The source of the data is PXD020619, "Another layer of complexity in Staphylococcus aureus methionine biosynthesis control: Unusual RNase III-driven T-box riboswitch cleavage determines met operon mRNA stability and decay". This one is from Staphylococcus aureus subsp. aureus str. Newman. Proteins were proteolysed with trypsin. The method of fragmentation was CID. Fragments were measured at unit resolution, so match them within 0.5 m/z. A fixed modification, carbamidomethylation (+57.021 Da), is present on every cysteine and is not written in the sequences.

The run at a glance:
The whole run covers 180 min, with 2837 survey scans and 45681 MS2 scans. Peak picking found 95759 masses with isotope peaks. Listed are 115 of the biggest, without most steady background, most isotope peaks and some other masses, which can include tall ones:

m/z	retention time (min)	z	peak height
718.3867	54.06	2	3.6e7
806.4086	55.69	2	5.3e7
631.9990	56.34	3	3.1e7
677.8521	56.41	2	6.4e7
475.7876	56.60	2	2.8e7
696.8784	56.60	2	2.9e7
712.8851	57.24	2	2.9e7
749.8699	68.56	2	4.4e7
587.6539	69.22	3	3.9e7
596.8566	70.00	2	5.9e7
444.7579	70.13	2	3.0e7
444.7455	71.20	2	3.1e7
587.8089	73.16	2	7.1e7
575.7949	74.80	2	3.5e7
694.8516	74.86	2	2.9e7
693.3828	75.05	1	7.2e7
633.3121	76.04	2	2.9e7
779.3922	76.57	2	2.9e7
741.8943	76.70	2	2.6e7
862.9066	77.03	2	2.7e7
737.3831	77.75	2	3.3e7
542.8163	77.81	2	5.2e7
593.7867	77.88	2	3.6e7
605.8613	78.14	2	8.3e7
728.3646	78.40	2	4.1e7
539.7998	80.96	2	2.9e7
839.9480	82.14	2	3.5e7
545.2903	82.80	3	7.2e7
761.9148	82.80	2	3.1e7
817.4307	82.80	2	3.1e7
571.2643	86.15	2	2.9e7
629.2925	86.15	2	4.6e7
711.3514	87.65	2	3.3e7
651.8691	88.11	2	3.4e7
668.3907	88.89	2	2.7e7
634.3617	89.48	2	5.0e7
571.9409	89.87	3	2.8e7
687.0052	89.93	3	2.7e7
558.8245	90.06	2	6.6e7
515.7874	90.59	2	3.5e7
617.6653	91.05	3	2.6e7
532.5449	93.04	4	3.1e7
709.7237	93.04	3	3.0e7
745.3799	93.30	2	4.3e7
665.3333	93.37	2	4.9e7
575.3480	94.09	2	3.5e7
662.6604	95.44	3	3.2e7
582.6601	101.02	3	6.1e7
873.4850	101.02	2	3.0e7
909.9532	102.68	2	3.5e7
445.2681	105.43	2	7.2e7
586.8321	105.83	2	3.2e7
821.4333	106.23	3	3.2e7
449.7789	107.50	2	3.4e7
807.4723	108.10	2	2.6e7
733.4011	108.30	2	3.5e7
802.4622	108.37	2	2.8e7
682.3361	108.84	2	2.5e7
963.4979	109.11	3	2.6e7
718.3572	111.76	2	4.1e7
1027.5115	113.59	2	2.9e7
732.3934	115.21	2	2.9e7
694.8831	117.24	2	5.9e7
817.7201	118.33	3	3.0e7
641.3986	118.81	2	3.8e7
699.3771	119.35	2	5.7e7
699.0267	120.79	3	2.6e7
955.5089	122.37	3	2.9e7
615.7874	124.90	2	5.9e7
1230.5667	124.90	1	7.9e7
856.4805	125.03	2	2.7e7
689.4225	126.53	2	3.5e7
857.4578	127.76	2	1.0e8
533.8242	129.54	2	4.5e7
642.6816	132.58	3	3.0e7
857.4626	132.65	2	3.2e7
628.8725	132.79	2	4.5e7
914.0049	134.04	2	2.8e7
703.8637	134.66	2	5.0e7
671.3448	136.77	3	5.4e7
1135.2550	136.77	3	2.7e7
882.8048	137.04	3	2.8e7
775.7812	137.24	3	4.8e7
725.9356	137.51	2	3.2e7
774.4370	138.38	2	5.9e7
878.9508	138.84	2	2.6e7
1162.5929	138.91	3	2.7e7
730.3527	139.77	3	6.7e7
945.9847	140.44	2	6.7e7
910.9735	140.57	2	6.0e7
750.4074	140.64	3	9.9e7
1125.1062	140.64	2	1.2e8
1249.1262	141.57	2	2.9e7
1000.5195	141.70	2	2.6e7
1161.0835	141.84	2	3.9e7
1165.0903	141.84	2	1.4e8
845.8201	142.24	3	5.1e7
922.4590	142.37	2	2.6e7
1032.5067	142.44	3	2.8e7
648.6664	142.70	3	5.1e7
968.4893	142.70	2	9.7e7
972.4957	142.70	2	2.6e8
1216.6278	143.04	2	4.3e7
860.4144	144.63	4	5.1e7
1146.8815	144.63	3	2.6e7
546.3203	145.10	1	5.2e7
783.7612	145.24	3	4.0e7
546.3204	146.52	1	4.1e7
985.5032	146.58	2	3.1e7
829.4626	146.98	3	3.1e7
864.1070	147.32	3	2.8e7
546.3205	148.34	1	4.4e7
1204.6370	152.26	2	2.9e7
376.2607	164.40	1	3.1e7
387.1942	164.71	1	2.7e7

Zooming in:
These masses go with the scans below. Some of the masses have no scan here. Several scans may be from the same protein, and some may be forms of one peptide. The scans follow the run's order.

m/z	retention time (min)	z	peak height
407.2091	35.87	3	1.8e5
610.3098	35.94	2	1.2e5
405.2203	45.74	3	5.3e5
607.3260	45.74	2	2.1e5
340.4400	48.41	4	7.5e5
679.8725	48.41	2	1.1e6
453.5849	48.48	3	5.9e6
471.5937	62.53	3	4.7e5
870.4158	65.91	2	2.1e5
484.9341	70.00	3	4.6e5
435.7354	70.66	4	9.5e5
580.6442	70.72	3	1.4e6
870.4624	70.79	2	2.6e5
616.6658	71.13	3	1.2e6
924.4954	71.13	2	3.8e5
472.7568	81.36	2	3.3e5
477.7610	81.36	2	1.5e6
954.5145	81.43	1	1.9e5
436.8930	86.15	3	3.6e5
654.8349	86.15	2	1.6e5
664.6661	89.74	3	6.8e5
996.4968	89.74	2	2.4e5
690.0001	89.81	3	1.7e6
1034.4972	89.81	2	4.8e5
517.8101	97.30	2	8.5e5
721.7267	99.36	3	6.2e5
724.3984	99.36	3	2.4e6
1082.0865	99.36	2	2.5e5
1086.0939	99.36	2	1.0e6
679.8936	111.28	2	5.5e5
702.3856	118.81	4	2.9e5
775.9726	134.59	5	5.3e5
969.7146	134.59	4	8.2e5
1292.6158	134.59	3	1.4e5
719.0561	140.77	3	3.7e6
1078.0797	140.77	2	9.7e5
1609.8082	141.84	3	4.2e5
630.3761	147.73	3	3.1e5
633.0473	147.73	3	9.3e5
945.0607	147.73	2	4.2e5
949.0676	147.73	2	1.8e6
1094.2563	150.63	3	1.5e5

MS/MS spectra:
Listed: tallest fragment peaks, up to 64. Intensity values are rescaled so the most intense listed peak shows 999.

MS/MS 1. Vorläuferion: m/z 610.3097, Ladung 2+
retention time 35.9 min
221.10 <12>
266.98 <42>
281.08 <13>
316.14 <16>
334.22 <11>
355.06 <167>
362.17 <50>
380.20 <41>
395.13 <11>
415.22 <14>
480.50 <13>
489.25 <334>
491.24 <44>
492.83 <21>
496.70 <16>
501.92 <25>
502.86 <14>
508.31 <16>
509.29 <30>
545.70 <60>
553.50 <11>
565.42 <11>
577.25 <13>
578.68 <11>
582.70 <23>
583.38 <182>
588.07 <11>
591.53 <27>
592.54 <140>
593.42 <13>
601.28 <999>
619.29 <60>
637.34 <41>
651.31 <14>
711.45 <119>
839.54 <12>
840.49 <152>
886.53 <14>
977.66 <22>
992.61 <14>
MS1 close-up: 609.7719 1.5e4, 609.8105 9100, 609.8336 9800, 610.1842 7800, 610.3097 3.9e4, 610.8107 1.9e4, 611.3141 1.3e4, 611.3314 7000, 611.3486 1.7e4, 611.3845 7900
Possible identities: {"EIHEQPAVMR[+10.0083]": "99%"}
Protein: Glutamine--fructose-6-phosphate aminotransferase [isomerizing] (glmS, P64227)
Annotated peaks: 601.28 is precursor-H2O 2+ | 489.25 is y8 2+ | 583.38 is y5 | 840.49 is y7 | 711.45 is y6 | 619.29 is b5-H2O | 545.70 is y9 2+ | 362.17 is b3-H2O | 491.24 is b4-H2O | 637.34 is b5 | 380.20 is b3 | 509.29 is b4 | 977.66 is y8

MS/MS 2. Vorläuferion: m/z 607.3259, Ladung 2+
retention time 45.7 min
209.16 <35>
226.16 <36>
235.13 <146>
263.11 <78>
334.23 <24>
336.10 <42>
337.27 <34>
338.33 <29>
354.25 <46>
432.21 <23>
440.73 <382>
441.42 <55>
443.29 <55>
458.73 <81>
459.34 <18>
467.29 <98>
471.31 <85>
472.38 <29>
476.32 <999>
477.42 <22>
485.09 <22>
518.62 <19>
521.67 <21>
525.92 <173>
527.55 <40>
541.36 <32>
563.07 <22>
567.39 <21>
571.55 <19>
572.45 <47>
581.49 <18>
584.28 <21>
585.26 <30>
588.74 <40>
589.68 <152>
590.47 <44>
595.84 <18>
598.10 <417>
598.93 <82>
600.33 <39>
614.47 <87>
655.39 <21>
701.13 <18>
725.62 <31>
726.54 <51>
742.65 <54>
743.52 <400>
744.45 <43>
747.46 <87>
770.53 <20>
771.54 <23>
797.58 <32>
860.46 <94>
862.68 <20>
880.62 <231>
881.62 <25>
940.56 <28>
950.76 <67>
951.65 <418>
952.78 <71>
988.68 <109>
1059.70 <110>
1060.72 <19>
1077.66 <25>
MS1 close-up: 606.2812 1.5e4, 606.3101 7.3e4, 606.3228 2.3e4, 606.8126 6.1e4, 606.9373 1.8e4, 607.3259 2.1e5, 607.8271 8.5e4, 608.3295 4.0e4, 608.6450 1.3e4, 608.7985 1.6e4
Possible identities: {"YVAHEFIQAK[+8.0142]": "99%"}
Protein: N5-carboxyaminoimidazole ribonucleotide synthase (purK, Q99V32)
Annotated peaks: 476.32 is y8 2+ | 951.65 is y8 | 598.10 is precursor-H2O 2+ | 743.52 is y6 | 440.73 is y7 2+ | 880.62 is y7 | 525.92 is y9 2+ | 235.13 is a2 | 1059.70 is b9 | 988.68 is b8 | 467.29 is y4 | 860.46 is b7 | 614.47 is y5 | 747.46 is b6 | 471.31 is b4 | 263.11 is b2 | 952.78 is y8 iso1 | 443.29 is a4 | 726.54 is y6-NH3 | 354.25 is y3 | 744.45 is y6 iso1 | 600.33 is b5 | 226.16 is y2 | 209.16 is y2-NH3 | 472.38 is b4 iso1 | 881.62 is y7 iso1 | 334.23 is b3 | 1060.72 is b9 iso1

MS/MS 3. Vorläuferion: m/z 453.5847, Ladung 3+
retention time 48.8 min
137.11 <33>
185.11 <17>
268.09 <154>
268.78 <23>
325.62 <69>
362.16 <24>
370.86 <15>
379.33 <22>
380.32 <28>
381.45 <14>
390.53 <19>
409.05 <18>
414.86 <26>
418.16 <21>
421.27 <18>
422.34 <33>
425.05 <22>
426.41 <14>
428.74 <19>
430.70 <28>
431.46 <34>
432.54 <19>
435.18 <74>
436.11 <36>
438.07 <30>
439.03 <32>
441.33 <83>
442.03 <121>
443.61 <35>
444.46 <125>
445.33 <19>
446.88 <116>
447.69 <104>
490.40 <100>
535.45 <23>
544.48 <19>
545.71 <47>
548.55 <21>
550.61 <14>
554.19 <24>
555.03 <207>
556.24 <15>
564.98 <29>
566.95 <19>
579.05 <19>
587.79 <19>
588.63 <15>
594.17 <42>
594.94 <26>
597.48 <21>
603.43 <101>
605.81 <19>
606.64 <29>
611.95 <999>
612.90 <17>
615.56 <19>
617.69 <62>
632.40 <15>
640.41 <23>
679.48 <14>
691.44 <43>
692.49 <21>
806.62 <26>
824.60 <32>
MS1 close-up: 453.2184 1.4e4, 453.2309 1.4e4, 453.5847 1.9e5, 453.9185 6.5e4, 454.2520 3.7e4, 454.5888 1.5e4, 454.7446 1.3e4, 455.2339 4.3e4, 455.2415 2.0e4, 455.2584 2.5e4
Possible identities: {"K[+8.0142]NESLEDALR[+10.0083]R[+10.0083]": "99%"}
Protein: Small ribosomal subunit protein bS21 (rpsU, A6QHB8)
Annotated peaks: 611.95 is y10 2+ | 555.03 is y9 2+ | 268.09 is y4 2+ | 446.88 is y7 2+ | 490.40 is y8 2+ | 325.62 is y5 2+ | 380.32 is b3 | 362.16 is b3-H2O | 535.45 is y4

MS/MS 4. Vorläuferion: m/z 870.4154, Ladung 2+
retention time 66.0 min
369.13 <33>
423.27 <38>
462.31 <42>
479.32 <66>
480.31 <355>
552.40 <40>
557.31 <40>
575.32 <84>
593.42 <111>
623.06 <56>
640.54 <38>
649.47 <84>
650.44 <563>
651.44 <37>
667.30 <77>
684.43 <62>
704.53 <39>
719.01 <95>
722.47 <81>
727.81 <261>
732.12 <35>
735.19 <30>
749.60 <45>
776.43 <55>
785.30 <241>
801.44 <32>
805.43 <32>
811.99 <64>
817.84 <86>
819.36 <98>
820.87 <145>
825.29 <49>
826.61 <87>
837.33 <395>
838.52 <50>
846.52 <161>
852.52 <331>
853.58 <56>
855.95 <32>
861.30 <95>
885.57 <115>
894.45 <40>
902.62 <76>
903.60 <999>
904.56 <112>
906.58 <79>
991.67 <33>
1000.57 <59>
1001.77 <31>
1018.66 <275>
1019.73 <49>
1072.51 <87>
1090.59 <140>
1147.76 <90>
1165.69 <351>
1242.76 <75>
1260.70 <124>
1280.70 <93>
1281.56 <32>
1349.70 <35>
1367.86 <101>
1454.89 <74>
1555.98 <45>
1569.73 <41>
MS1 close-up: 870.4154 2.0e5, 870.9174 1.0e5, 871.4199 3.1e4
Possible identities: {"VADSSDFDGPVGIGHTR[+10.0083]": "99%"}
Protein: Glutamine--fructose-6-phosphate aminotransferase [isomerizing] (glmS, P64227)
Annotated peaks: 903.60 is y9 | 650.44 is y6 | 837.33 is b8 | 480.31 is y4 | 1165.69 is y11 | 1018.66 is y10 | 727.81 is y14 2+ or b15 2+ | 785.30 is y15 2+ | 846.52 is y8 | 820.87 is y16 2+ | 1090.59 is b11 | 1260.70 is b13 | 885.57 is y9-H2O | 904.56 is y9 iso1 | 593.42 is y5 | 1367.86 is y13 | 819.36 is b8-H2O | 719.01 is y14-H2O 2+ or b15-H2O 2+ | 861.30 is precursor-H2O 2+ | 1280.70 is y12 | 1147.76 is y11-H2O or b12 | 1072.51 is b11-H2O | 575.32 is b6 | 722.47 is b7 | 1242.76 is b13-H2O | 811.99 is y16-H2O 2+ | 684.43 is y13 2+ | 1000.57 is y10-H2O | 776.43 is y15-H2O 2+ | 838.52 is b8 iso1 | 1019.73 is y10 iso1 | 749.60 is y7 | 462.31 is y4-H2O | 1569.73 is y15 | 557.31 is b6-H2O | 894.45 is b9 | 423.27 is y3 | 651.44 is y6 iso1 | 1349.70 is y13-H2O | 1281.56 is y12 iso1 | 1001.77 is y10-H2O iso1

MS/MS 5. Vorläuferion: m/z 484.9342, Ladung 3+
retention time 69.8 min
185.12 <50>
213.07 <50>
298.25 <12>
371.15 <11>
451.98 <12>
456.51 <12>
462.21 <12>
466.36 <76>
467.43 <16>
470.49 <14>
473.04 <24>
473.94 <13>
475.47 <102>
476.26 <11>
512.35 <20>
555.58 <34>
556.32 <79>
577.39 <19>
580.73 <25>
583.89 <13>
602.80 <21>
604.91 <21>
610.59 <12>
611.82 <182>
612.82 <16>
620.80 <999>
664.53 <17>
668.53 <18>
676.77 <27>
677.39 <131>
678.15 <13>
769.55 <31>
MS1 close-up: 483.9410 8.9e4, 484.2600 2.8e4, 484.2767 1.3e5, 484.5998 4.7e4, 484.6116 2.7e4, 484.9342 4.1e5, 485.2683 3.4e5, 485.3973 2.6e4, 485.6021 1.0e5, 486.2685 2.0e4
Possible identities: {"VLEFYHPEFK[+8.0142]K[+8.0142]": "75%"}
Protein: UPF0473 protein NWMN_1516 (NWMN_1516, A6QHF6), if the peptide is right
Annotated peaks: 620.80 is y9 2+ | 611.82 is y9-H2O 2+ | 677.39 is y10 2+ | 556.32 is y8 2+ | 185.12 is a2 | 213.07 is b2

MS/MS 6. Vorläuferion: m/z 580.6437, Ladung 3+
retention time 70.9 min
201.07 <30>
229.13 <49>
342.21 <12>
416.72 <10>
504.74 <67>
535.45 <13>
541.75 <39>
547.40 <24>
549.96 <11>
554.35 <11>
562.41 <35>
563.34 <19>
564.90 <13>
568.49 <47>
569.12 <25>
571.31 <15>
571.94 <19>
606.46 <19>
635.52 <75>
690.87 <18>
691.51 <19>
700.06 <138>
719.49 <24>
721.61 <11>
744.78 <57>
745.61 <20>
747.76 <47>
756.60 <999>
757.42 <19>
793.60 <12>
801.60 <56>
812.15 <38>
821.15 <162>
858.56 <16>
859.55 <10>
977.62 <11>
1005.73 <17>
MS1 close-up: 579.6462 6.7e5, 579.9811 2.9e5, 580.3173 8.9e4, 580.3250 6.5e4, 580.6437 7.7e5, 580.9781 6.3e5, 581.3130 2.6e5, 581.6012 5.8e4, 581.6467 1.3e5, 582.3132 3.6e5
Possible identities: {"VELENGHEILAHVSGK[+8.0142]": "99%"}
Protein: Translation initiation factor IF-1 (infA, A6QJ70)
Annotated peaks: 756.60 is y14 2+ | 821.15 is y15 2+ | 700.06 is y13 2+ | 635.52 is y12 2+ | 229.13 is b2 | 812.15 is y15-H2O 2+ | 201.07 is a2 | 719.49 is y7

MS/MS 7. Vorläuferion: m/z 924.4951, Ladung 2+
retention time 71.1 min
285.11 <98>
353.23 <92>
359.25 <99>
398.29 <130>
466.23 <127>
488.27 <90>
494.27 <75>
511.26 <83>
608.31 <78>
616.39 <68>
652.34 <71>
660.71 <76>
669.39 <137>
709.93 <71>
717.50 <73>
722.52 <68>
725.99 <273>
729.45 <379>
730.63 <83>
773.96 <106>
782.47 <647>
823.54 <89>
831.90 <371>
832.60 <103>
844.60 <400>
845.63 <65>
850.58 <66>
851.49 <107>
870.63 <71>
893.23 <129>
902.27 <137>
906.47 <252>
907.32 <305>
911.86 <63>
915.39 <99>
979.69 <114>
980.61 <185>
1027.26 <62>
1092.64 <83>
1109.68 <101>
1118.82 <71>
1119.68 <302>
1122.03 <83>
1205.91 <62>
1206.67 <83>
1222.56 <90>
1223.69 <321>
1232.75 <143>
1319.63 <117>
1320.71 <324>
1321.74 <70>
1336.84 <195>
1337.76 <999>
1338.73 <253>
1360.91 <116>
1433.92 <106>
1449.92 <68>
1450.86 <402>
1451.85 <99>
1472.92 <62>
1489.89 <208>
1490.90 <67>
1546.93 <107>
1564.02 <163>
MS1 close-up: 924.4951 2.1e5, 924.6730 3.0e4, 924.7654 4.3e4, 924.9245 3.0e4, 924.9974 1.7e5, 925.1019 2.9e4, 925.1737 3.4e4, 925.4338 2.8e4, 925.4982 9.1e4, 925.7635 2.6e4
Possible identities: {"GQVLINNEK[+8.0142]DLQEGFK[+8.0142]": "99%"}
Protein: N5-carboxyaminoimidazole ribonucleotide synthase (purK, Q99V32)
Annotated peaks: 1337.76 is y11 | 782.47 is y13 2+ | 1450.86 is y12 | 844.60 is y7 | 729.45 is y6 | 831.90 is y14 2+ | 1320.71 is y11-NH3 | 1223.69 is y10 | 1119.68 is b10 | 725.99 is y12 2+ | 1338.73 is y11 iso1 | 1489.89 is b13 | 980.61 is y8 | 1564.02 is y13 | 1232.75 is b11 | 669.39 is y11 2+ | 398.29 is b4 | 1360.91 is b12 | 1546.93 is b14 | 851.49 is b8-NH3 | 1109.68 is y9 | 1451.85 is y12 iso1 | 359.25 is y3 | 915.39 is precursor-H2O 2+ | 285.11 is b3 | 488.27 is y4 | 730.63 is y6 iso1 | 1206.67 is y10-NH3 | 511.26 is b5 | 1092.64 is y9-NH3 | 608.31 is b6-NH3 | 1321.74 is y11-NH3 iso1 | 616.39 is y5 | 722.52 is b7-NH3 | 1490.90 is b13 iso1 | 850.58 is b8-H2O | 845.63 is y7 iso1 | 1472.92 is b13-NH3

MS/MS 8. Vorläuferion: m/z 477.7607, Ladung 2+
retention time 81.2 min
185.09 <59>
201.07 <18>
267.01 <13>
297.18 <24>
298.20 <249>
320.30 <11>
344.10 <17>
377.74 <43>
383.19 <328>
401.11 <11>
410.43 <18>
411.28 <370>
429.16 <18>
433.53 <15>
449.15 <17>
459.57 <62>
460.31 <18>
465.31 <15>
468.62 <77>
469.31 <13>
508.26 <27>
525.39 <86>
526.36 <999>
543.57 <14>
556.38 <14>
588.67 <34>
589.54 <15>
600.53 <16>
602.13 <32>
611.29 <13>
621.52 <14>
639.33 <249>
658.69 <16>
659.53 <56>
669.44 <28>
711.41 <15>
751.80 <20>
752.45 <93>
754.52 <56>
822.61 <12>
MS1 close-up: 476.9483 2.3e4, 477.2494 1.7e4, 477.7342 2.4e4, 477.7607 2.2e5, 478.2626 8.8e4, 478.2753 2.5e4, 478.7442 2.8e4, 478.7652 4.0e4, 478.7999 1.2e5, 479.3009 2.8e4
Possible identities: {"EADIDLLR[+10.0083]": "99%"}
Protein: Glutamine--fructose-6-phosphate aminotransferase [isomerizing] (glmS, P64227)
Annotated peaks: 526.36 is y4 | 411.28 is y3 | 298.20 is y2 | 639.33 is y5 or b6-H2O | 752.45 is b7-H2O | 468.62 is precursor-H2O 2+ | 185.09 is y1 | 754.52 is y6 | 377.74 is y6 2+ | 508.26 is y4-H2O

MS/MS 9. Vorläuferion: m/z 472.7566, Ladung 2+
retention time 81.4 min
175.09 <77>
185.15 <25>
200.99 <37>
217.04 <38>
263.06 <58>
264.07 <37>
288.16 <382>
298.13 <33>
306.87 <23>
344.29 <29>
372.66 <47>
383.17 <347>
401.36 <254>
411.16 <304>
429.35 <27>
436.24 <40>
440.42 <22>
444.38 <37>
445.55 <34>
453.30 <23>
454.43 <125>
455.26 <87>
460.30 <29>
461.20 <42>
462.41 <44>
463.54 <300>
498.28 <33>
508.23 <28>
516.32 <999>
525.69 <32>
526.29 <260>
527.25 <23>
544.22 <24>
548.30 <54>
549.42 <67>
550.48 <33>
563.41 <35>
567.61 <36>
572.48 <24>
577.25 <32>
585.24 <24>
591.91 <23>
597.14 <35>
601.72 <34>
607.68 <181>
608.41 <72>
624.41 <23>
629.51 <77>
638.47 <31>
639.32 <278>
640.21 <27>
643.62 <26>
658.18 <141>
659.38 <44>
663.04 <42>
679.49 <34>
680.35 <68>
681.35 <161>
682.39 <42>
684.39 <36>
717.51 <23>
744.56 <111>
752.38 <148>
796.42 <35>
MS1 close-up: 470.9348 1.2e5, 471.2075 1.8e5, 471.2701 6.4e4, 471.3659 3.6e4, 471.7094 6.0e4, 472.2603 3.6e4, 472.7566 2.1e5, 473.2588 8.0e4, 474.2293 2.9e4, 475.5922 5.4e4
Compared with scan 8, this peptide measures about 10.01 Da lighter. Shifted by that mass: scan 8's y1 to 175.09, y3 to 401.36, y4 to 516.32, y6 to 744.56.
Possible identities: {"EADIDLLR": "99%"}
Protein: Glutamine--fructose-6-phosphate aminotransferase [isomerizing] (glmS, P64227)
Annotated peaks: 516.32 is y4 | 288.16 is y2 or a3 | 383.17 is y3-H2O | 411.16 is b4-H2O | 463.54 is precursor-H2O 2+ | 639.32 is b6-H2O | 526.29 is b5-H2O | 401.36 is y3 | 752.38 is b7-H2O | 744.56 is y6 | 175.09 is y1 | 629.51 is y5 | 200.99 is b2 | 298.13 is b3-H2O | 429.35 is b4 | 640.21 is b6-H2O iso1 | 544.22 is b5 | 527.25 is b5-H2O iso1

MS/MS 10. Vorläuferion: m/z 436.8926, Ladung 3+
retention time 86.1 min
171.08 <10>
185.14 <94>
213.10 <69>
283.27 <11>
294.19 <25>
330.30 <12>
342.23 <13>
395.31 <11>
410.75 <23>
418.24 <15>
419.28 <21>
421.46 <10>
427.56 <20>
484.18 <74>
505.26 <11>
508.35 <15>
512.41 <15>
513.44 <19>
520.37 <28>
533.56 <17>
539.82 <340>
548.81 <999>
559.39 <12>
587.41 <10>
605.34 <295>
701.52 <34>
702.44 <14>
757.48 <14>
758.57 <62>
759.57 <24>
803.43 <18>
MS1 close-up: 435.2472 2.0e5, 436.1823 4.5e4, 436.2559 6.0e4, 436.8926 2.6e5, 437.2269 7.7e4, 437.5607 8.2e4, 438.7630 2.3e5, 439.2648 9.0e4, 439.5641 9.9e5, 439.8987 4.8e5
Possible identities: {"VLEFYHPEFK": "99%"}
Protein: UPF0473 protein NWMN_1516 (NWMN_1516, A6QHF6)
Annotated peaks: 548.81 is y8 2+ | 539.82 is y8-H2O 2+ | 605.34 is y9 2+ | 185.14 is a2 | 484.18 is y7 2+ | 213.10 is b2 | 520.37 is y4 | 294.19 is y2 | 410.75 is y6 2+

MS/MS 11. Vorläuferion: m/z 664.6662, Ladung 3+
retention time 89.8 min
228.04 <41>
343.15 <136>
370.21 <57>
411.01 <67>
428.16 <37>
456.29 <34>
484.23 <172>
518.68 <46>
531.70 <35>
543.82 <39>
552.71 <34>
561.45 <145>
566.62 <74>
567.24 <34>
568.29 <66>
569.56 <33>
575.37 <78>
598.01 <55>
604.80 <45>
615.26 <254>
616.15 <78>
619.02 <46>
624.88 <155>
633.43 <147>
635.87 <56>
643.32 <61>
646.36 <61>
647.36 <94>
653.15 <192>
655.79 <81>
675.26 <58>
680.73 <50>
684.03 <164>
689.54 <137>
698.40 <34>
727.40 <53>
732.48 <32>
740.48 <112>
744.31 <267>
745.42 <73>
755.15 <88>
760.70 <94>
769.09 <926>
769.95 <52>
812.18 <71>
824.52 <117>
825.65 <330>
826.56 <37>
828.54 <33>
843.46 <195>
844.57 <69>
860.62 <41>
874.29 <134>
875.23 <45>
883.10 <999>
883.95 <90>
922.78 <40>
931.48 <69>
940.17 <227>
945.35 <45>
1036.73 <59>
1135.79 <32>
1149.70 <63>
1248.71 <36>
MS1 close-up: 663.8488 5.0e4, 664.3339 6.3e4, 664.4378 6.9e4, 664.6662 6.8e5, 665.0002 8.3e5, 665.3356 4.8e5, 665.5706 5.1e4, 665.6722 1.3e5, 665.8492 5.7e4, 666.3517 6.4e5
Possible identities: {"LNDLGLTGHDIVEMNGQR[+10.0083]": "99%"}
Protein: Glyoxalase family protein (NWMN_1416, A0A0H3K8N6)
Annotated peaks: 883.10 is y16 2+ | 769.09 is y14 2+ | 825.65 is y15 2+ | 744.31 is y6 | 615.26 is y5 | 940.17 is y17 2+ | 843.46 is y7 | 484.23 is y4 | 684.03 is y12 2+ | 633.43 is y11 2+ | 689.54 is b13 2+ | 343.15 is b3 | 740.48 is y13 2+ | 755.15 is b14 2+ | 575.37 is b11 2+ | 616.15 is y5 iso1 | 745.42 is y6 iso1 | 844.57 is y7 iso1 | 1149.70 is b11 | 370.21 is y3 | 727.40 is b7 | 518.68 is b10 2+ | 604.80 is y10 2+ | 228.04 is b2 | 1248.71 is b12 | 456.29 is b4

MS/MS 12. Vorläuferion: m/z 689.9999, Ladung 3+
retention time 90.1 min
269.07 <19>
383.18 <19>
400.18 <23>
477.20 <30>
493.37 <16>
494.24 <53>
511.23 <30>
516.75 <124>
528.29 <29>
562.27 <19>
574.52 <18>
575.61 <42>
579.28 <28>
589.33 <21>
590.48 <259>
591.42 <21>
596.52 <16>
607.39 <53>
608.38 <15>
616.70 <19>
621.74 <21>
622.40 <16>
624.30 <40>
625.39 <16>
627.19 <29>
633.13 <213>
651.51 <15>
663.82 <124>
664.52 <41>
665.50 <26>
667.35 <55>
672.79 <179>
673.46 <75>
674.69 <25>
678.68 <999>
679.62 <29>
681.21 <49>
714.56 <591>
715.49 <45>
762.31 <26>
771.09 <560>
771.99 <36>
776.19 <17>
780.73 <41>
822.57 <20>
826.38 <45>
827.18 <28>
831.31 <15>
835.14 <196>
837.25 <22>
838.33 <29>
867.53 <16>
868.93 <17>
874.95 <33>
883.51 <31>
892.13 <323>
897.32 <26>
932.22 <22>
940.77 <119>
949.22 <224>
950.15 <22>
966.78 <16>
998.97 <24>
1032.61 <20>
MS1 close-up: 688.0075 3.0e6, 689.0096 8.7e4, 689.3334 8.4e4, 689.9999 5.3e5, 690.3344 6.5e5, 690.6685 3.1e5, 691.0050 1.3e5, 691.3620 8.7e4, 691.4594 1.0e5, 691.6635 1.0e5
Possible identities: {"GNNNQITFFPLQENEHR[+10.0083]": "99%"}
Protein: N5-carboxyaminoimidazole ribonucleotide synthase (purK, Q99V32)
Annotated peaks: 678.68 is b12-H2O 2+ | 714.56 is y11 2+ | 771.09 is y12 2+ | 892.13 is y14 2+ | 590.48 is y9 2+ | 949.22 is y15 2+ | 633.13 is y15 3+ | 835.14 is y13 2+ | 516.75 is y8 2+ | 663.82 is y10 2+ | 940.77 is y15-NH3 2+ | 511.23 is b5-NH3 | 528.29 is b5 | 400.18 is b4 | 822.57 is y6 | 1032.61 is y8

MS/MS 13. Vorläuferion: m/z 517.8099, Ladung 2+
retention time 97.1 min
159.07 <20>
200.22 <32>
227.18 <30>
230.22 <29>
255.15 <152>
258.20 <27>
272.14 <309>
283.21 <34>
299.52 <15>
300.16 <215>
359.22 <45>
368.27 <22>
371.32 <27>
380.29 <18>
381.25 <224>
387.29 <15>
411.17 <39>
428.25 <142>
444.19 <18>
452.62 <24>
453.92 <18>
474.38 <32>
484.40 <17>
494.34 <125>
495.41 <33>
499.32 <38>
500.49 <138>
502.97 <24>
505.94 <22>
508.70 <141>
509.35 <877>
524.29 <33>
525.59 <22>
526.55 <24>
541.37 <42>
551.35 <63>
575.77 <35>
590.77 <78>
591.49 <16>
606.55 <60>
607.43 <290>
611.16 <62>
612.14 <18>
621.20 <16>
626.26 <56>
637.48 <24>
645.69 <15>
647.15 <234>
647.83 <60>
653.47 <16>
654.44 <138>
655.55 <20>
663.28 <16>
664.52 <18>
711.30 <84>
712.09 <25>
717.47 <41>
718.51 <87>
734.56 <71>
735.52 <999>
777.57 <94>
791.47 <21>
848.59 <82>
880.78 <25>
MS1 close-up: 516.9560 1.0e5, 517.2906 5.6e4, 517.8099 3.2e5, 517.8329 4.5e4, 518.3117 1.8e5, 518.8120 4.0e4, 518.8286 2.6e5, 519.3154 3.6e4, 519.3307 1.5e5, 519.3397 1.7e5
Possible identities: {"WLQILPEK[+8.0142]": "99%"}
Protein: DUF402 domain-containing protein (NWMN_0640, A0A0H3K7F9)
Annotated peaks: 735.52 is y6 | 272.14 is a2 | 607.43 is y5 | 381.25 is y3 | 300.16 is b2 | 428.25 is b3 | 508.70 is precursor-H2O 2+ | 654.44 is b5 | 494.34 is y4 | 718.51 is y6-NH3 | 848.59 is y7 | 541.37 is b4 | 717.47 is y6-H2O | 411.17 is b3-NH3 | 495.41 is y4 iso1 | 524.29 is b4-NH3 | 637.48 is b5-NH3 | 368.27 is y6 2+ | 655.55 is b5 iso1

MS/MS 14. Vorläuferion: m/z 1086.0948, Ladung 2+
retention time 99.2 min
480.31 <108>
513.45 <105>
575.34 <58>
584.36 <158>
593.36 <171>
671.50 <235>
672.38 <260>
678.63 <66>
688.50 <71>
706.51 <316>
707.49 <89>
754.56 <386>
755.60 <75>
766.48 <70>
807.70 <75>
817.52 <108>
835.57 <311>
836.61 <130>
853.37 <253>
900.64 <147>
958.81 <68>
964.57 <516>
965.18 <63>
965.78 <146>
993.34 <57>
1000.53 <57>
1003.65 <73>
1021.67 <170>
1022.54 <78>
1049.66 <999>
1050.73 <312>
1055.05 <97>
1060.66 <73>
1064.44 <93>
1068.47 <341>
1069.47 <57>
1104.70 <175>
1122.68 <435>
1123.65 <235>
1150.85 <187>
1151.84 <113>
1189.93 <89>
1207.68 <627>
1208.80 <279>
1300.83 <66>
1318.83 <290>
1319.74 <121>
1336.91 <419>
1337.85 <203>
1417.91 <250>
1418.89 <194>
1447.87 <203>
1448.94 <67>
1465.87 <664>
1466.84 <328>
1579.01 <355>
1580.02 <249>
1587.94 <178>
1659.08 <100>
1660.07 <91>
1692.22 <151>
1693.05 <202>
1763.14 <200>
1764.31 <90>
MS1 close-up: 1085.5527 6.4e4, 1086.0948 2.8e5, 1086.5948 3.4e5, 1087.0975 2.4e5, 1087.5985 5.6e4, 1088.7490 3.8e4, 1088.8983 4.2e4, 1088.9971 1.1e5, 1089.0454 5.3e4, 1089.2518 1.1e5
Possible identities: {"HGTIALIEEGTPVVGLATQEK[+8.0142]": "99%"}
Protein: a variant or close relative of Glutamine--fructose-6-phosphate aminotransferase [isomerizing] (glmS, P64227)
Annotated peaks: 1049.66 is y10 | 1465.87 is y14 | 1207.68 is y12 | 964.57 is b9 | 1122.68 is b11 | 1336.91 is y13 | 754.56 is y7 | 1579.01 is y15 | 1466.84 is y14 iso1 | 706.51 is b7 | 1050.73 is y10 iso1 | 835.57 is b8 | 1318.83 is b13 | 1208.80 is y12 iso1 | 1417.91 is b14 | 1580.02 is y15 iso1 | 1123.65 is b11 iso1 | 1447.87 is y14-H2O | 1337.85 is y13 iso1 | 1763.14 is y17 | 1418.89 is b14 iso1 | 1150.85 is y11 | 1587.94 is b16 | 1104.70 is b11-H2O | 593.36 is b6 | 1021.67 is b10 | 584.36 is y5 | 1692.22 is y16 | 836.61 is b8 iso1 | 1151.84 is y11 iso1 | 480.31 is b5 | 817.52 is b8-H2O | 513.45 is y4 | 1659.08 is b17 | 1660.07 is b17 iso1 | 1764.31 is y17 iso1 | 707.49 is b7 iso1 | 1022.54 is b10 iso1 | 807.70 is a8 | 755.60 is y7 iso1 | 1003.65 is b10-H2O | 688.50 is b7-H2O | 1448.94 is y14-H2O iso1 | 1300.83 is b13-H2O | 678.63 is a7 | 575.34 is b6-H2O

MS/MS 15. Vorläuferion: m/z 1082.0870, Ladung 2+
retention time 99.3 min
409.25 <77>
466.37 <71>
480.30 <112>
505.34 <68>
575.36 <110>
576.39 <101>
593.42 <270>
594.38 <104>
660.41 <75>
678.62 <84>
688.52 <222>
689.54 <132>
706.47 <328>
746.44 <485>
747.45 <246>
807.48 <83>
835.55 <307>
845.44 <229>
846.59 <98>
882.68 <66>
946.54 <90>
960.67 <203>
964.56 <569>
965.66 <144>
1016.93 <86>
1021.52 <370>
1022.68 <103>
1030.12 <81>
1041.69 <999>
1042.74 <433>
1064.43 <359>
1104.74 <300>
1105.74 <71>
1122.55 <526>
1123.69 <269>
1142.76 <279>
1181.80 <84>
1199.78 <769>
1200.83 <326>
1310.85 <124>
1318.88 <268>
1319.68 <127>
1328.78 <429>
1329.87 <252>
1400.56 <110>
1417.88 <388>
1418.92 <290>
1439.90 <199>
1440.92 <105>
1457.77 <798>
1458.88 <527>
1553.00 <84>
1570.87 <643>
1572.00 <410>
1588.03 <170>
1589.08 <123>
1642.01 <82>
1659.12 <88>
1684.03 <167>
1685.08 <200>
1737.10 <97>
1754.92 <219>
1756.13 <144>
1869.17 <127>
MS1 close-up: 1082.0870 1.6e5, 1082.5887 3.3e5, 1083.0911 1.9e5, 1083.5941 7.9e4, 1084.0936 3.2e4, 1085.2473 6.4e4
Against scan 14, the neutral mass is about 8.02 Da lighter. Recurring here: scan 14's b8, b9, b10, b11, b13, b14, b16 and b17. Moved by the same mass: scan 14's y4 to 505.34, y5 to 576.39, y7 to 746.44, y10 to 1041.69, y11 to 1142.76.
Possible identities: {"HGTIALIEEGTPVVGLATQEK": "99%"}
Protein: a variant or close relative of Glutamine--fructose-6-phosphate aminotransferase [isomerizing] (glmS, P64227)
Annotated peaks: 1041.69 is y10 | 1457.77 is y14 | 1199.78 is y12 | 1570.87 is y15 | 964.56 is b9 | 1458.88 is y14 iso1 | 1122.55 is b11 | 746.44 is y7 | 1042.74 is y10 iso1 | 1328.78 is y13 | 1572.00 is y15 iso1 | 1417.88 is b14 | 1021.52 is b10 | 706.47 is b7 | 1200.83 is y12 iso1 | 835.55 is b8 | 1104.74 is b11-H2O | 1418.92 is b14 iso1 | 1142.76 is y11 | 593.42 is b6 | 1123.69 is b11 iso1 | 1318.88 is b13 | 1329.87 is y13 iso1 | 747.45 is y7 iso1 | 845.44 is y8 | 688.52 is b7-H2O | 1754.92 is y17 | 1685.08 is y16 iso1 | 1439.90 is y14-H2O | 1588.03 is b16 | 1684.03 is y16 | 965.66 is b9 iso1 | 1319.68 is b13 iso1 | 1310.85 is y13-H2O | 1589.08 is b16 iso1 | 480.30 is b5 | 575.36 is b6-H2O | 1440.92 is y14-H2O iso1 | 594.38 is b6 iso1 | 1022.68 is b10 iso1 | 576.39 is y5 | 846.59 is y8 iso1 | 1737.10 is y17-H2O | 946.54 is b9-H2O | 1659.12 is b17 | 1181.80 is y12-H2O | 807.48 is a8 | 409.25 is b4 | 1105.74 is b11-H2O iso1 | 505.34 is y4

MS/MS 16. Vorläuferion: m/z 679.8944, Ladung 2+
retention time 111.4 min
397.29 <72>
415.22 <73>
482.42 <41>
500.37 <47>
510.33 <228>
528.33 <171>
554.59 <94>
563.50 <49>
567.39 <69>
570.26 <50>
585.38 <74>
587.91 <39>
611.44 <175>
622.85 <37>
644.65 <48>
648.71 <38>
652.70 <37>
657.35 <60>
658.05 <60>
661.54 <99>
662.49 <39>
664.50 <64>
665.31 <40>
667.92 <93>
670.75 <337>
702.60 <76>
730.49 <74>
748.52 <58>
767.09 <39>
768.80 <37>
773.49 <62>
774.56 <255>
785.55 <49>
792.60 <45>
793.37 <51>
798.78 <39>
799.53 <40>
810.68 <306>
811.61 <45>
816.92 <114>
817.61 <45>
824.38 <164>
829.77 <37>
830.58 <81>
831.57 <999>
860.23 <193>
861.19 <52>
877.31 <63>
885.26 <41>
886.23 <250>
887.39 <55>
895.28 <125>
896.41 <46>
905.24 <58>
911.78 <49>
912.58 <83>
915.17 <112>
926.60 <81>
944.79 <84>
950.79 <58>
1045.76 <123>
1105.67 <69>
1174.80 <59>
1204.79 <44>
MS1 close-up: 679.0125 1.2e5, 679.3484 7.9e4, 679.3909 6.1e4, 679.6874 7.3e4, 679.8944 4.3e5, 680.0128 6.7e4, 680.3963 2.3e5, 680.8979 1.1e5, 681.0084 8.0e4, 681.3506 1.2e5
Possible identities: {"AIETLGYPFIVK[+8.0142]": "99%"}
Protein: N5-carboxyaminoimidazole ribonucleotide synthase (purK, Q99V32)
Annotated peaks: 831.57 is y7 | 670.75 is precursor-H2O 2+ | 774.56 is y6 | 510.33 is b5-H2O | 611.44 is y5 | 528.33 is b5 | 1045.76 is y9 | 944.79 is y8 | 926.60 is y8-H2O | 585.38 is b6 | 730.49 is b7-H2O | 415.22 is b4 | 397.29 is b4-H2O | 567.39 is b6-H2O | 1105.67 is b10 | 1174.80 is y10 | 748.52 is b7 | 500.37 is a5 | 1204.79 is b11 | 587.91 is y10 2+

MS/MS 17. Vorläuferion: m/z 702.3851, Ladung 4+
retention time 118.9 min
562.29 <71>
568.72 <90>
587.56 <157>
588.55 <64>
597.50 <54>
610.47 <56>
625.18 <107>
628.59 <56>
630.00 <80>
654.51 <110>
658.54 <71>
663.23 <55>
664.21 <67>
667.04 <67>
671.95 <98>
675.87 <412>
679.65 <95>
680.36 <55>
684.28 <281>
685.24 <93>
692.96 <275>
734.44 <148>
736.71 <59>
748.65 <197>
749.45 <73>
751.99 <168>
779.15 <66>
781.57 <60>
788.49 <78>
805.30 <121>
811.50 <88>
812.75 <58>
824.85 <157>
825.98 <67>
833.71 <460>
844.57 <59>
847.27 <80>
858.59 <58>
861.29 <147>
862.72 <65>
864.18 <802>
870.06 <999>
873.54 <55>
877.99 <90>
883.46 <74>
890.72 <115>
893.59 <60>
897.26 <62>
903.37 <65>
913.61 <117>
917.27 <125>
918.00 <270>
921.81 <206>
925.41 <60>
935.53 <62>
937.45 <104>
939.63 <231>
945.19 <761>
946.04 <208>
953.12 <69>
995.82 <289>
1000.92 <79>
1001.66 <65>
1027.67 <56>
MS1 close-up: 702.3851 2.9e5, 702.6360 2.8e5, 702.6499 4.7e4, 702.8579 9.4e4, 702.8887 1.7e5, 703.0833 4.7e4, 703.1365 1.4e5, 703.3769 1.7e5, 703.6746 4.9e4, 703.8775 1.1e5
Possible identities: unknown

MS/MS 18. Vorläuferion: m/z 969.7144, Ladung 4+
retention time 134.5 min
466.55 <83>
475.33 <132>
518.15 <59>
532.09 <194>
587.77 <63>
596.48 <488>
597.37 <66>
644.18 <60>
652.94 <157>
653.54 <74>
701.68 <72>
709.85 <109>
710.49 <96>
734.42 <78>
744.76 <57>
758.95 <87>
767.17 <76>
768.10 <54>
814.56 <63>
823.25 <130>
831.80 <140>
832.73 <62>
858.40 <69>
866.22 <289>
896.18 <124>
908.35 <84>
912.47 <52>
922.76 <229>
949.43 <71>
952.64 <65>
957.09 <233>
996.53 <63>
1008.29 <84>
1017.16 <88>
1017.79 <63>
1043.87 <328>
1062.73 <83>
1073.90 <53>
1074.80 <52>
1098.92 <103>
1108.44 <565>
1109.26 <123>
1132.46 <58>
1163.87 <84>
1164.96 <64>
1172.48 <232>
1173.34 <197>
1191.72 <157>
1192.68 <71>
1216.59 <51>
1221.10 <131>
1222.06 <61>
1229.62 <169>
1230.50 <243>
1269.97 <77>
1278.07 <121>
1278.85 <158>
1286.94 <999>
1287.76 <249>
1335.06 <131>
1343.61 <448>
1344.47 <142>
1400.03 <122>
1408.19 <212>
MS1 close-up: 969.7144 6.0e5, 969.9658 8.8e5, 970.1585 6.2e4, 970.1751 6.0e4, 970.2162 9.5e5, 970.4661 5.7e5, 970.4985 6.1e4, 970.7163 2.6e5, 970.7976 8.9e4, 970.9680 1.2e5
Possible identities: {"TEHNHDSQLEINNEEELLTLFDEEGNEVLYR[+10.0083]K[+8.0142]": "99%"}
Protein: UPF0473 protein NWMN_1516 (NWMN_1516, A6QHF6)
Annotated peaks: 1286.94 is y21 2+ | 1108.44 is y18 2+ | 596.48 is b10 2+ | 1343.61 is y22 2+ | 1043.87 is y17 2+ | 866.22 is y14 2+ | 1408.19 is y23 2+ | 532.09 is b9 2+ | 1229.62 is y20 2+ | 652.94 is b11 2+ | 475.33 is b8 2+ | 896.18 is b15 2+ or y22 3+ | 709.85 is b12 2+ | 1017.16 is b17 2+ | 758.95 is y12 2+ | 734.42 is b6 | 949.43 is b8 | 996.53 is y8 | 1132.46 is y28 3+

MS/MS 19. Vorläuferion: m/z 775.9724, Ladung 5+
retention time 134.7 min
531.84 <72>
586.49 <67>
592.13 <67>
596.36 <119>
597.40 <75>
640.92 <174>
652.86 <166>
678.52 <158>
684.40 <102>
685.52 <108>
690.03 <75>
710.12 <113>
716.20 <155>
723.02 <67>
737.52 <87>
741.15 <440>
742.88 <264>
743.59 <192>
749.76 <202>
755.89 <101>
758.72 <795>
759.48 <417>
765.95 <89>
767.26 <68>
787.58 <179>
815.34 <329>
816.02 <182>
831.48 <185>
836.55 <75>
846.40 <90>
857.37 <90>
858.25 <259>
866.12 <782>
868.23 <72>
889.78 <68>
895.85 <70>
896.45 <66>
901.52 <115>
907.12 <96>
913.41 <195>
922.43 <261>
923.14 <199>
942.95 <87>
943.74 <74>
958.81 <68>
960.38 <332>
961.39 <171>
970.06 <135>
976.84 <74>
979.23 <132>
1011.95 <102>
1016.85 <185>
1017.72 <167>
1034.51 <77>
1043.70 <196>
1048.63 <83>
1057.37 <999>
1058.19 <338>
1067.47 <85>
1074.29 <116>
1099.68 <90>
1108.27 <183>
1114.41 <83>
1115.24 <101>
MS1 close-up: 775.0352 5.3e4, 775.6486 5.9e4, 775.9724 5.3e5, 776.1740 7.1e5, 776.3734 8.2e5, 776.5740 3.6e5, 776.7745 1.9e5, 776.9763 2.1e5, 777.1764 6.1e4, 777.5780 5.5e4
The same neutral mass as scan 18, in a different charge state and at about the same time. Recurring here: that scan's b9 2+, b10 2+, b11 2+, b17 2+, y14 2+, y17 2+ and y18 2+.
Possible identities: {"TEHNHDSQLEINNEEELLTLFDEEGNEVLYR[+10.0083]K[+8.0142]": "99%"}
Protein: UPF0473 protein NWMN_1516 (NWMN_1516, A6QHF6)
Annotated peaks: 866.12 is y14 2+ | 960.38 is b16 2+ | 815.34 is y13 2+ | 1043.70 is y17 2+ | 831.48 is b14 2+ | 1016.85 is b17 2+ | 1108.27 is y18 2+ | 652.86 is b11 2+ | 678.52 is y5-H2O or b17 3+ | 716.20 is b6-H2O or b18 3+ | 979.23 is y16 2+ | 596.36 is b10 2+ | 685.52 is y11 2+ | 531.84 is b9 2+

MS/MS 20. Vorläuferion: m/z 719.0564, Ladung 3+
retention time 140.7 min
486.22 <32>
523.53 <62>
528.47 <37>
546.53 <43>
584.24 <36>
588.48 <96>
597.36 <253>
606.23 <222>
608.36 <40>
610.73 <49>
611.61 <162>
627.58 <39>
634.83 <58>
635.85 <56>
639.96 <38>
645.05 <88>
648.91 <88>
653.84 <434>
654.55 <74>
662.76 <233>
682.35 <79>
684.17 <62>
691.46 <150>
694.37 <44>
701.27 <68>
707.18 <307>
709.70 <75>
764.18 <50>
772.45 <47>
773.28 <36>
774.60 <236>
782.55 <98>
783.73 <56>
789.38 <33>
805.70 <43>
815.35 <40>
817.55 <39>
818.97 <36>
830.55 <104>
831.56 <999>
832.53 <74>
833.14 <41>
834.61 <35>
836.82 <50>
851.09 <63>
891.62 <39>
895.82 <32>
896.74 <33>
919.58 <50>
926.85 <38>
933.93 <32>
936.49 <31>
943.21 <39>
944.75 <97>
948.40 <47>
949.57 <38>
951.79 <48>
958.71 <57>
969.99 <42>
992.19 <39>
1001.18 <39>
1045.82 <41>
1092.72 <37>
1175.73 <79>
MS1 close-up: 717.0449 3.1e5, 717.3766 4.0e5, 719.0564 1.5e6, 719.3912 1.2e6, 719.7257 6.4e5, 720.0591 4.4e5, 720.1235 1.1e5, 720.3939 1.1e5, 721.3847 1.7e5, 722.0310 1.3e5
Relative to scan 16, the neutral mass is about 796.37 Da heavier. Shared peaks include that scan's y5, y6, y7, y8 and y9.
Possible identities: {"ESTDIDK[+8.0142]AIETLGYPFIVK[+8.0142]": "99%"}
Protein: N5-carboxyaminoimidazole ribonucleotide synthase (purK, Q99V32)
Annotated peaks: 831.56 is y7 | 653.84 is b12-H2O 2+ | 597.36 is b11-H2O 2+ | 774.60 is y6 | 662.76 is b12 2+ | 606.23 is b11 2+ | 611.61 is y5 | 691.46 is b13 2+ | 944.75 is y8 | 832.53 is y7 iso1 | 523.53 is y9 2+ | 805.70 is y14 2+ | 1045.82 is y9

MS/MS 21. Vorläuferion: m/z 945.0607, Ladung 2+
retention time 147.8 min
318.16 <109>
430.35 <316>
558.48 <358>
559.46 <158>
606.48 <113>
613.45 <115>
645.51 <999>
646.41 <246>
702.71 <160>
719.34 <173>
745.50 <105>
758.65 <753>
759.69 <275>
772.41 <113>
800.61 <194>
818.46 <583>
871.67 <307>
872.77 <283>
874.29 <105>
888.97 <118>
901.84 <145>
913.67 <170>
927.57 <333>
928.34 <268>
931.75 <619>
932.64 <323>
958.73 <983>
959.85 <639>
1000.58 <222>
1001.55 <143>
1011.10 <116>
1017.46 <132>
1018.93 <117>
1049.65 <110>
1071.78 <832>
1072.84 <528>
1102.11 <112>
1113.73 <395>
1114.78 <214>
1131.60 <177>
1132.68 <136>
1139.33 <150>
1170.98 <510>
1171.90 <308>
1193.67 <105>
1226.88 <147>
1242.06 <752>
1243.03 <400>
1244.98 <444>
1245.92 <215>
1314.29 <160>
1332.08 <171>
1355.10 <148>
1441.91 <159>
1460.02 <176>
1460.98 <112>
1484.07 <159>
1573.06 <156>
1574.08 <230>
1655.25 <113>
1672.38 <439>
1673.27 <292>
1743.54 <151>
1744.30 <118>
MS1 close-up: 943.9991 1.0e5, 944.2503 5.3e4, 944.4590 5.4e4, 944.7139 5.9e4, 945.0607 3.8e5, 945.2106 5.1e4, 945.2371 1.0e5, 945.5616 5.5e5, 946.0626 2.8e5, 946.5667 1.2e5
Possible identities: {"AYTAQIAVLSILSQIVAK": "99%"}
Protein: Glutamine--fructose-6-phosphate aminotransferase [isomerizing] (glmS, P64227)
Annotated peaks: 645.51 is y6 | 958.73 is y9 | 1071.78 is y10 | 758.65 is y7 | 1242.06 is y12 | 959.85 is y9 iso1 | 931.75 is b9 | 818.46 is b8 | 1072.84 is y10 iso1 | 1170.98 is y11 | 1244.98 is b12 | 1243.03 is y12 iso1 | 1113.73 is b11-H2O | 558.48 is y5 | 932.64 is b9 iso1 | 430.35 is y4 | 1171.90 is y11 iso1 | 871.67 is y8 | 759.69 is y7 iso1 | 646.41 is y6 iso1 | 1000.58 is b10-H2O | 1245.92 is b12 iso1 | 800.61 is b8-H2O | 1131.60 is b11 | 1460.02 is b14 | 719.34 is b7 | 1332.08 is b13 | 913.67 is b9-H2O | 1441.91 is b14-H2O | 559.46 is y5 iso1 | 1573.06 is b15 | 1355.10 is y13 | 1226.88 is b12-H2O | 1001.55 is b10-H2O iso1 | 1132.68 is b11 iso1 | 1018.93 is b10 | 1655.25 is y16 | 1460.98 is b14 iso1 | 318.16 is b3-H2O

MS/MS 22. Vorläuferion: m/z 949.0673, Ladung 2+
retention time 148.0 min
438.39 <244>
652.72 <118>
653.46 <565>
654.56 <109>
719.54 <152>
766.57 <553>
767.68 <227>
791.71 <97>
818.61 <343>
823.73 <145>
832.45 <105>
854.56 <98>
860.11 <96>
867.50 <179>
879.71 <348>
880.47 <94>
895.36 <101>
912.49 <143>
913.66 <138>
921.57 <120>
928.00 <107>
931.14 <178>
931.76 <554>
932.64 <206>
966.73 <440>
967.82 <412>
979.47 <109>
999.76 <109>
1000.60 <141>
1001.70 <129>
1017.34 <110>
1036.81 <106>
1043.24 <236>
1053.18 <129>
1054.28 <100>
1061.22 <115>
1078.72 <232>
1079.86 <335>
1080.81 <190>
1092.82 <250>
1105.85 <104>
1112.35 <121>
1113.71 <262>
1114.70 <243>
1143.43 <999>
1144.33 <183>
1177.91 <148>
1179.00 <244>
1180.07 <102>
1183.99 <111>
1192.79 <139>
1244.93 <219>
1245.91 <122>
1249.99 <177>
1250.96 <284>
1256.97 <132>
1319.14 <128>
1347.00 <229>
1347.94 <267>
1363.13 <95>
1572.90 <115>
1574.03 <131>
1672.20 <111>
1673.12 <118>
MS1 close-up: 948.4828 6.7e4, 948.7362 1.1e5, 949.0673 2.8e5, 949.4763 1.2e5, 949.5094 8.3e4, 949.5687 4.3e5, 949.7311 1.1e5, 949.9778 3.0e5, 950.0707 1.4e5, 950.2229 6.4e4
Against scan 21, this peptide measures about 8.01 Da heavier. Recurring here: that scan's b7, b8, b9, b12 and b15. Shifted by that mass: that scan's y4 to 438.39, y6 to 653.46, y7 to 766.57, y8 to 879.71, y9 to 966.73.
Possible identities: {"AYTAQIAVLSILSQIVAK[+8.0142]": "99%"}
Protein: Glutamine--fructose-6-phosphate aminotransferase [isomerizing] (glmS, P64227)
Annotated peaks: 653.46 is y6 | 931.76 is b9 | 766.57 is y7 | 966.73 is y9 | 879.71 is y8 | 818.61 is b8 | 1079.86 is y10 | 1113.71 is b11-H2O | 1179.00 is y11 | 438.39 is y4 | 767.68 is y7 iso1 | 1244.93 is b12 | 932.64 is b9 iso1 | 1080.81 is y10 iso1 | 1249.99 is y12 | 719.54 is b7 | 1000.60 is b10-H2O | 1574.03 is b15 iso1 | 1245.91 is b12 iso1 | 1673.12 is b16 iso1 | 1572.90 is b15 | 1672.20 is b16 | 654.56 is y6 iso1 | 832.45 is y16 2+ | 1180.07 is y11 iso1 | 1363.13 is y13

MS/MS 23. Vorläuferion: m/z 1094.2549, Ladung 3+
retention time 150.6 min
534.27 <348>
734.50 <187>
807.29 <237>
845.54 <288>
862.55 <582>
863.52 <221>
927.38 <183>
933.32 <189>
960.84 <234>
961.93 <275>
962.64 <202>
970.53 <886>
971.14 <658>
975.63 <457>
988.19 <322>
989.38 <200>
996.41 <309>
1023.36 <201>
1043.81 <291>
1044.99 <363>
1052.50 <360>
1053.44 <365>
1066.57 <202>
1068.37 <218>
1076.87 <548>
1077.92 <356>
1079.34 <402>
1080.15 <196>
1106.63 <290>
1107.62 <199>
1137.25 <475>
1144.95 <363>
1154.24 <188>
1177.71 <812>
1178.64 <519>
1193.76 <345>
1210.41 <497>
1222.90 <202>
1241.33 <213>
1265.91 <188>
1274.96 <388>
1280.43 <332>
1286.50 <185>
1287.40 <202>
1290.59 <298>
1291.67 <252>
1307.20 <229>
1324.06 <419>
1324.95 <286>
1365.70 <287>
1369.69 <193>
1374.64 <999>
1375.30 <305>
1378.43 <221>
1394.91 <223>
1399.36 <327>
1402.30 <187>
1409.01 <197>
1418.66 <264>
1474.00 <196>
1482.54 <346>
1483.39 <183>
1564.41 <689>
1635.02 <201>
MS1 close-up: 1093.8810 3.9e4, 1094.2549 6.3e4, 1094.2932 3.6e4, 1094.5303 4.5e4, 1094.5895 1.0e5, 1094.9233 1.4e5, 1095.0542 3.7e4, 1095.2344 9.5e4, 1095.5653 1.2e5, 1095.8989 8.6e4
Possible identities: {"NK[+8.0142]SPLLLGVGEGFNVIASDALAMLQVTSEYK[+8.0142]": "90%"}
Protein: Glutamine--fructose-6-phosphate aminotransferase [isomerizing] (glmS, P64227)
Annotated peaks: 1374.64 is b27 2+ | 1177.71 is y10 | 862.55 is y7 | 1178.64 is y10 iso1 | 1210.41 is b24 2+ | 975.63 is y8 | 1324.06 is b26 2+ | 1079.34 is b22-H2O 2+ | 1052.50 is b21 2+ | 534.27 is y4 | 1482.54 is b29 2+ | 996.41 is b20 2+ | 1290.59 is y11 | 1043.81 is b21-H2O 2+ | 1106.63 is y9 | 845.54 is y7-NH3 | 1291.67 is y11 iso1 | 960.84 is b19 2+ | 863.52 is y7 iso1 | 1635.02 is y15 | 1107.62 is y9 iso1 | 1409.01 is b28-H2O 2+ | 734.50 is y6

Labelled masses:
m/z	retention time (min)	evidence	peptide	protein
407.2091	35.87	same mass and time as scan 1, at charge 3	EIHEQPAVMR[+10.0083]	glmS
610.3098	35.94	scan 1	EIHEQPAVMR[+10.0083]	glmS
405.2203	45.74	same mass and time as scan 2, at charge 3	YVAHEFIQAK[+8.0142]	purK
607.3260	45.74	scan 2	YVAHEFIQAK[+8.0142]	purK
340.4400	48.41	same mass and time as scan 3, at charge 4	K[+8.0142]NESLEDALR[+10.0083]R[+10.0083]	rpsU
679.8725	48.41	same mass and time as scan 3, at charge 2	K[+8.0142]NESLEDALR[+10.0083]R[+10.0083]	rpsU
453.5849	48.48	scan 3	K[+8.0142]NESLEDALR[+10.0083]R[+10.0083]	rpsU
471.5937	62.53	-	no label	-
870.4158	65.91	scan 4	VADSSDFDGPVGIGHTR[+10.0083]	glmS
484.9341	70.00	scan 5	VLEFYHPEFK[+8.0142]K[+8.0142] (uncertain)	NWMN_1516, if the peptide is right
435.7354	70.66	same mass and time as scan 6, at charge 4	VELENGHEILAHVSGK[+8.0142]	infA
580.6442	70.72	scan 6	VELENGHEILAHVSGK[+8.0142]	infA
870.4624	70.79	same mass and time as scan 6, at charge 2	VELENGHEILAHVSGK[+8.0142]	infA
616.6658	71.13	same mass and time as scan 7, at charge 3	GQVLINNEK[+8.0142]DLQEGFK[+8.0142]	purK
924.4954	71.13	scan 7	GQVLINNEK[+8.0142]DLQEGFK[+8.0142]	purK
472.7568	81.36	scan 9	EADIDLLR	glmS
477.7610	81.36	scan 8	EADIDLLR[+10.0083]	glmS
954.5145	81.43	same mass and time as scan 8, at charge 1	EADIDLLR[+10.0083]	glmS
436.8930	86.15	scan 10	VLEFYHPEFK	NWMN_1516
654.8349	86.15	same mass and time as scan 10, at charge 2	VLEFYHPEFK	NWMN_1516
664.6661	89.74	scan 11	LNDLGLTGHDIVEMNGQR[+10.0083]	Glyoxalase family protein (A0A0H3K8N6)
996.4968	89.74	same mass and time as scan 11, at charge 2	LNDLGLTGHDIVEMNGQR[+10.0083]	Glyoxalase family protein (A0A0H3K8N6)
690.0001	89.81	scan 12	GNNNQITFFPLQENEHR[+10.0083]	purK
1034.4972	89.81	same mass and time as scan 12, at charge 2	GNNNQITFFPLQENEHR[+10.0083]	purK
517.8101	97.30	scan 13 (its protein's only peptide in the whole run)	WLQILPEK[+8.0142]	DUF402 domain-containing protein (A0A0H3K7F9) (rests on one peptide)
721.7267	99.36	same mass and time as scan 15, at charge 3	HGTIALIEEGTPVVGLATQEK	a variant or close relative of glmS
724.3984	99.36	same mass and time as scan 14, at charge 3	HGTIALIEEGTPVVGLATQEK[+8.0142]	a variant or close relative of glmS
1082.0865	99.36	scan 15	HGTIALIEEGTPVVGLATQEK	a variant or close relative of glmS
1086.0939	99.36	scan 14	HGTIALIEEGTPVVGLATQEK[+8.0142]	a variant or close relative of glmS
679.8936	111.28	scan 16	AIETLGYPFIVK[+8.0142]	purK
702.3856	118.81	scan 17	no label	-
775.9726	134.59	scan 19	TEHNHDSQLEINNEEELLTLFDEEGNEVLYR[+10.0083]K[+8.0142]	NWMN_1516
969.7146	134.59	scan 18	TEHNHDSQLEINNEEELLTLFDEEGNEVLYR[+10.0083]K[+8.0142]	NWMN_1516
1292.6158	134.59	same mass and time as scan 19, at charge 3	TEHNHDSQLEINNEEELLTLFDEEGNEVLYR[+10.0083]K[+8.0142]	NWMN_1516
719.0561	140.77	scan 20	ESTDIDK[+8.0142]AIETLGYPFIVK[+8.0142]	purK
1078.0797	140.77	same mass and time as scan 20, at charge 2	ESTDIDK[+8.0142]AIETLGYPFIVK[+8.0142]	purK
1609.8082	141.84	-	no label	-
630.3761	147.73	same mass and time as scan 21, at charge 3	AYTAQIAVLSILSQIVAK	glmS
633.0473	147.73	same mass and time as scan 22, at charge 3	AYTAQIAVLSILSQIVAK[+8.0142]	glmS
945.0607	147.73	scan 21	AYTAQIAVLSILSQIVAK	glmS
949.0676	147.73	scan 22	AYTAQIAVLSILSQIVAK[+8.0142]	glmS
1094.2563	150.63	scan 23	NK[+8.0142]SPLLLGVGEGFNVIASDALAMLQVTSEYK[+8.0142]	glmS

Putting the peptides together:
- Scans 1, 4, 8, 9, 14, 15, 21, 22 and 23: 6 peptides of Glutamine--fructose-6-phosphate aminotransferase [isomerizing] (glmS, P64227) or of its close relatives.
- Scans 2, 7, 12, 16 and 20: 5 peptides of N5-carboxyaminoimidazole ribonucleotide synthase (purK, Q99V32). These scans cover residues 48-57, 130-148, 158-173 and 199-215 of its 374 residues.
- Scans 10, 18 and 19: 2 peptides of UPF0473 protein NWMN_1516 (NWMN_1516, A6QHF6). These scans cover residues 2-43 of its 102 residues. Scan 5 may belong here too.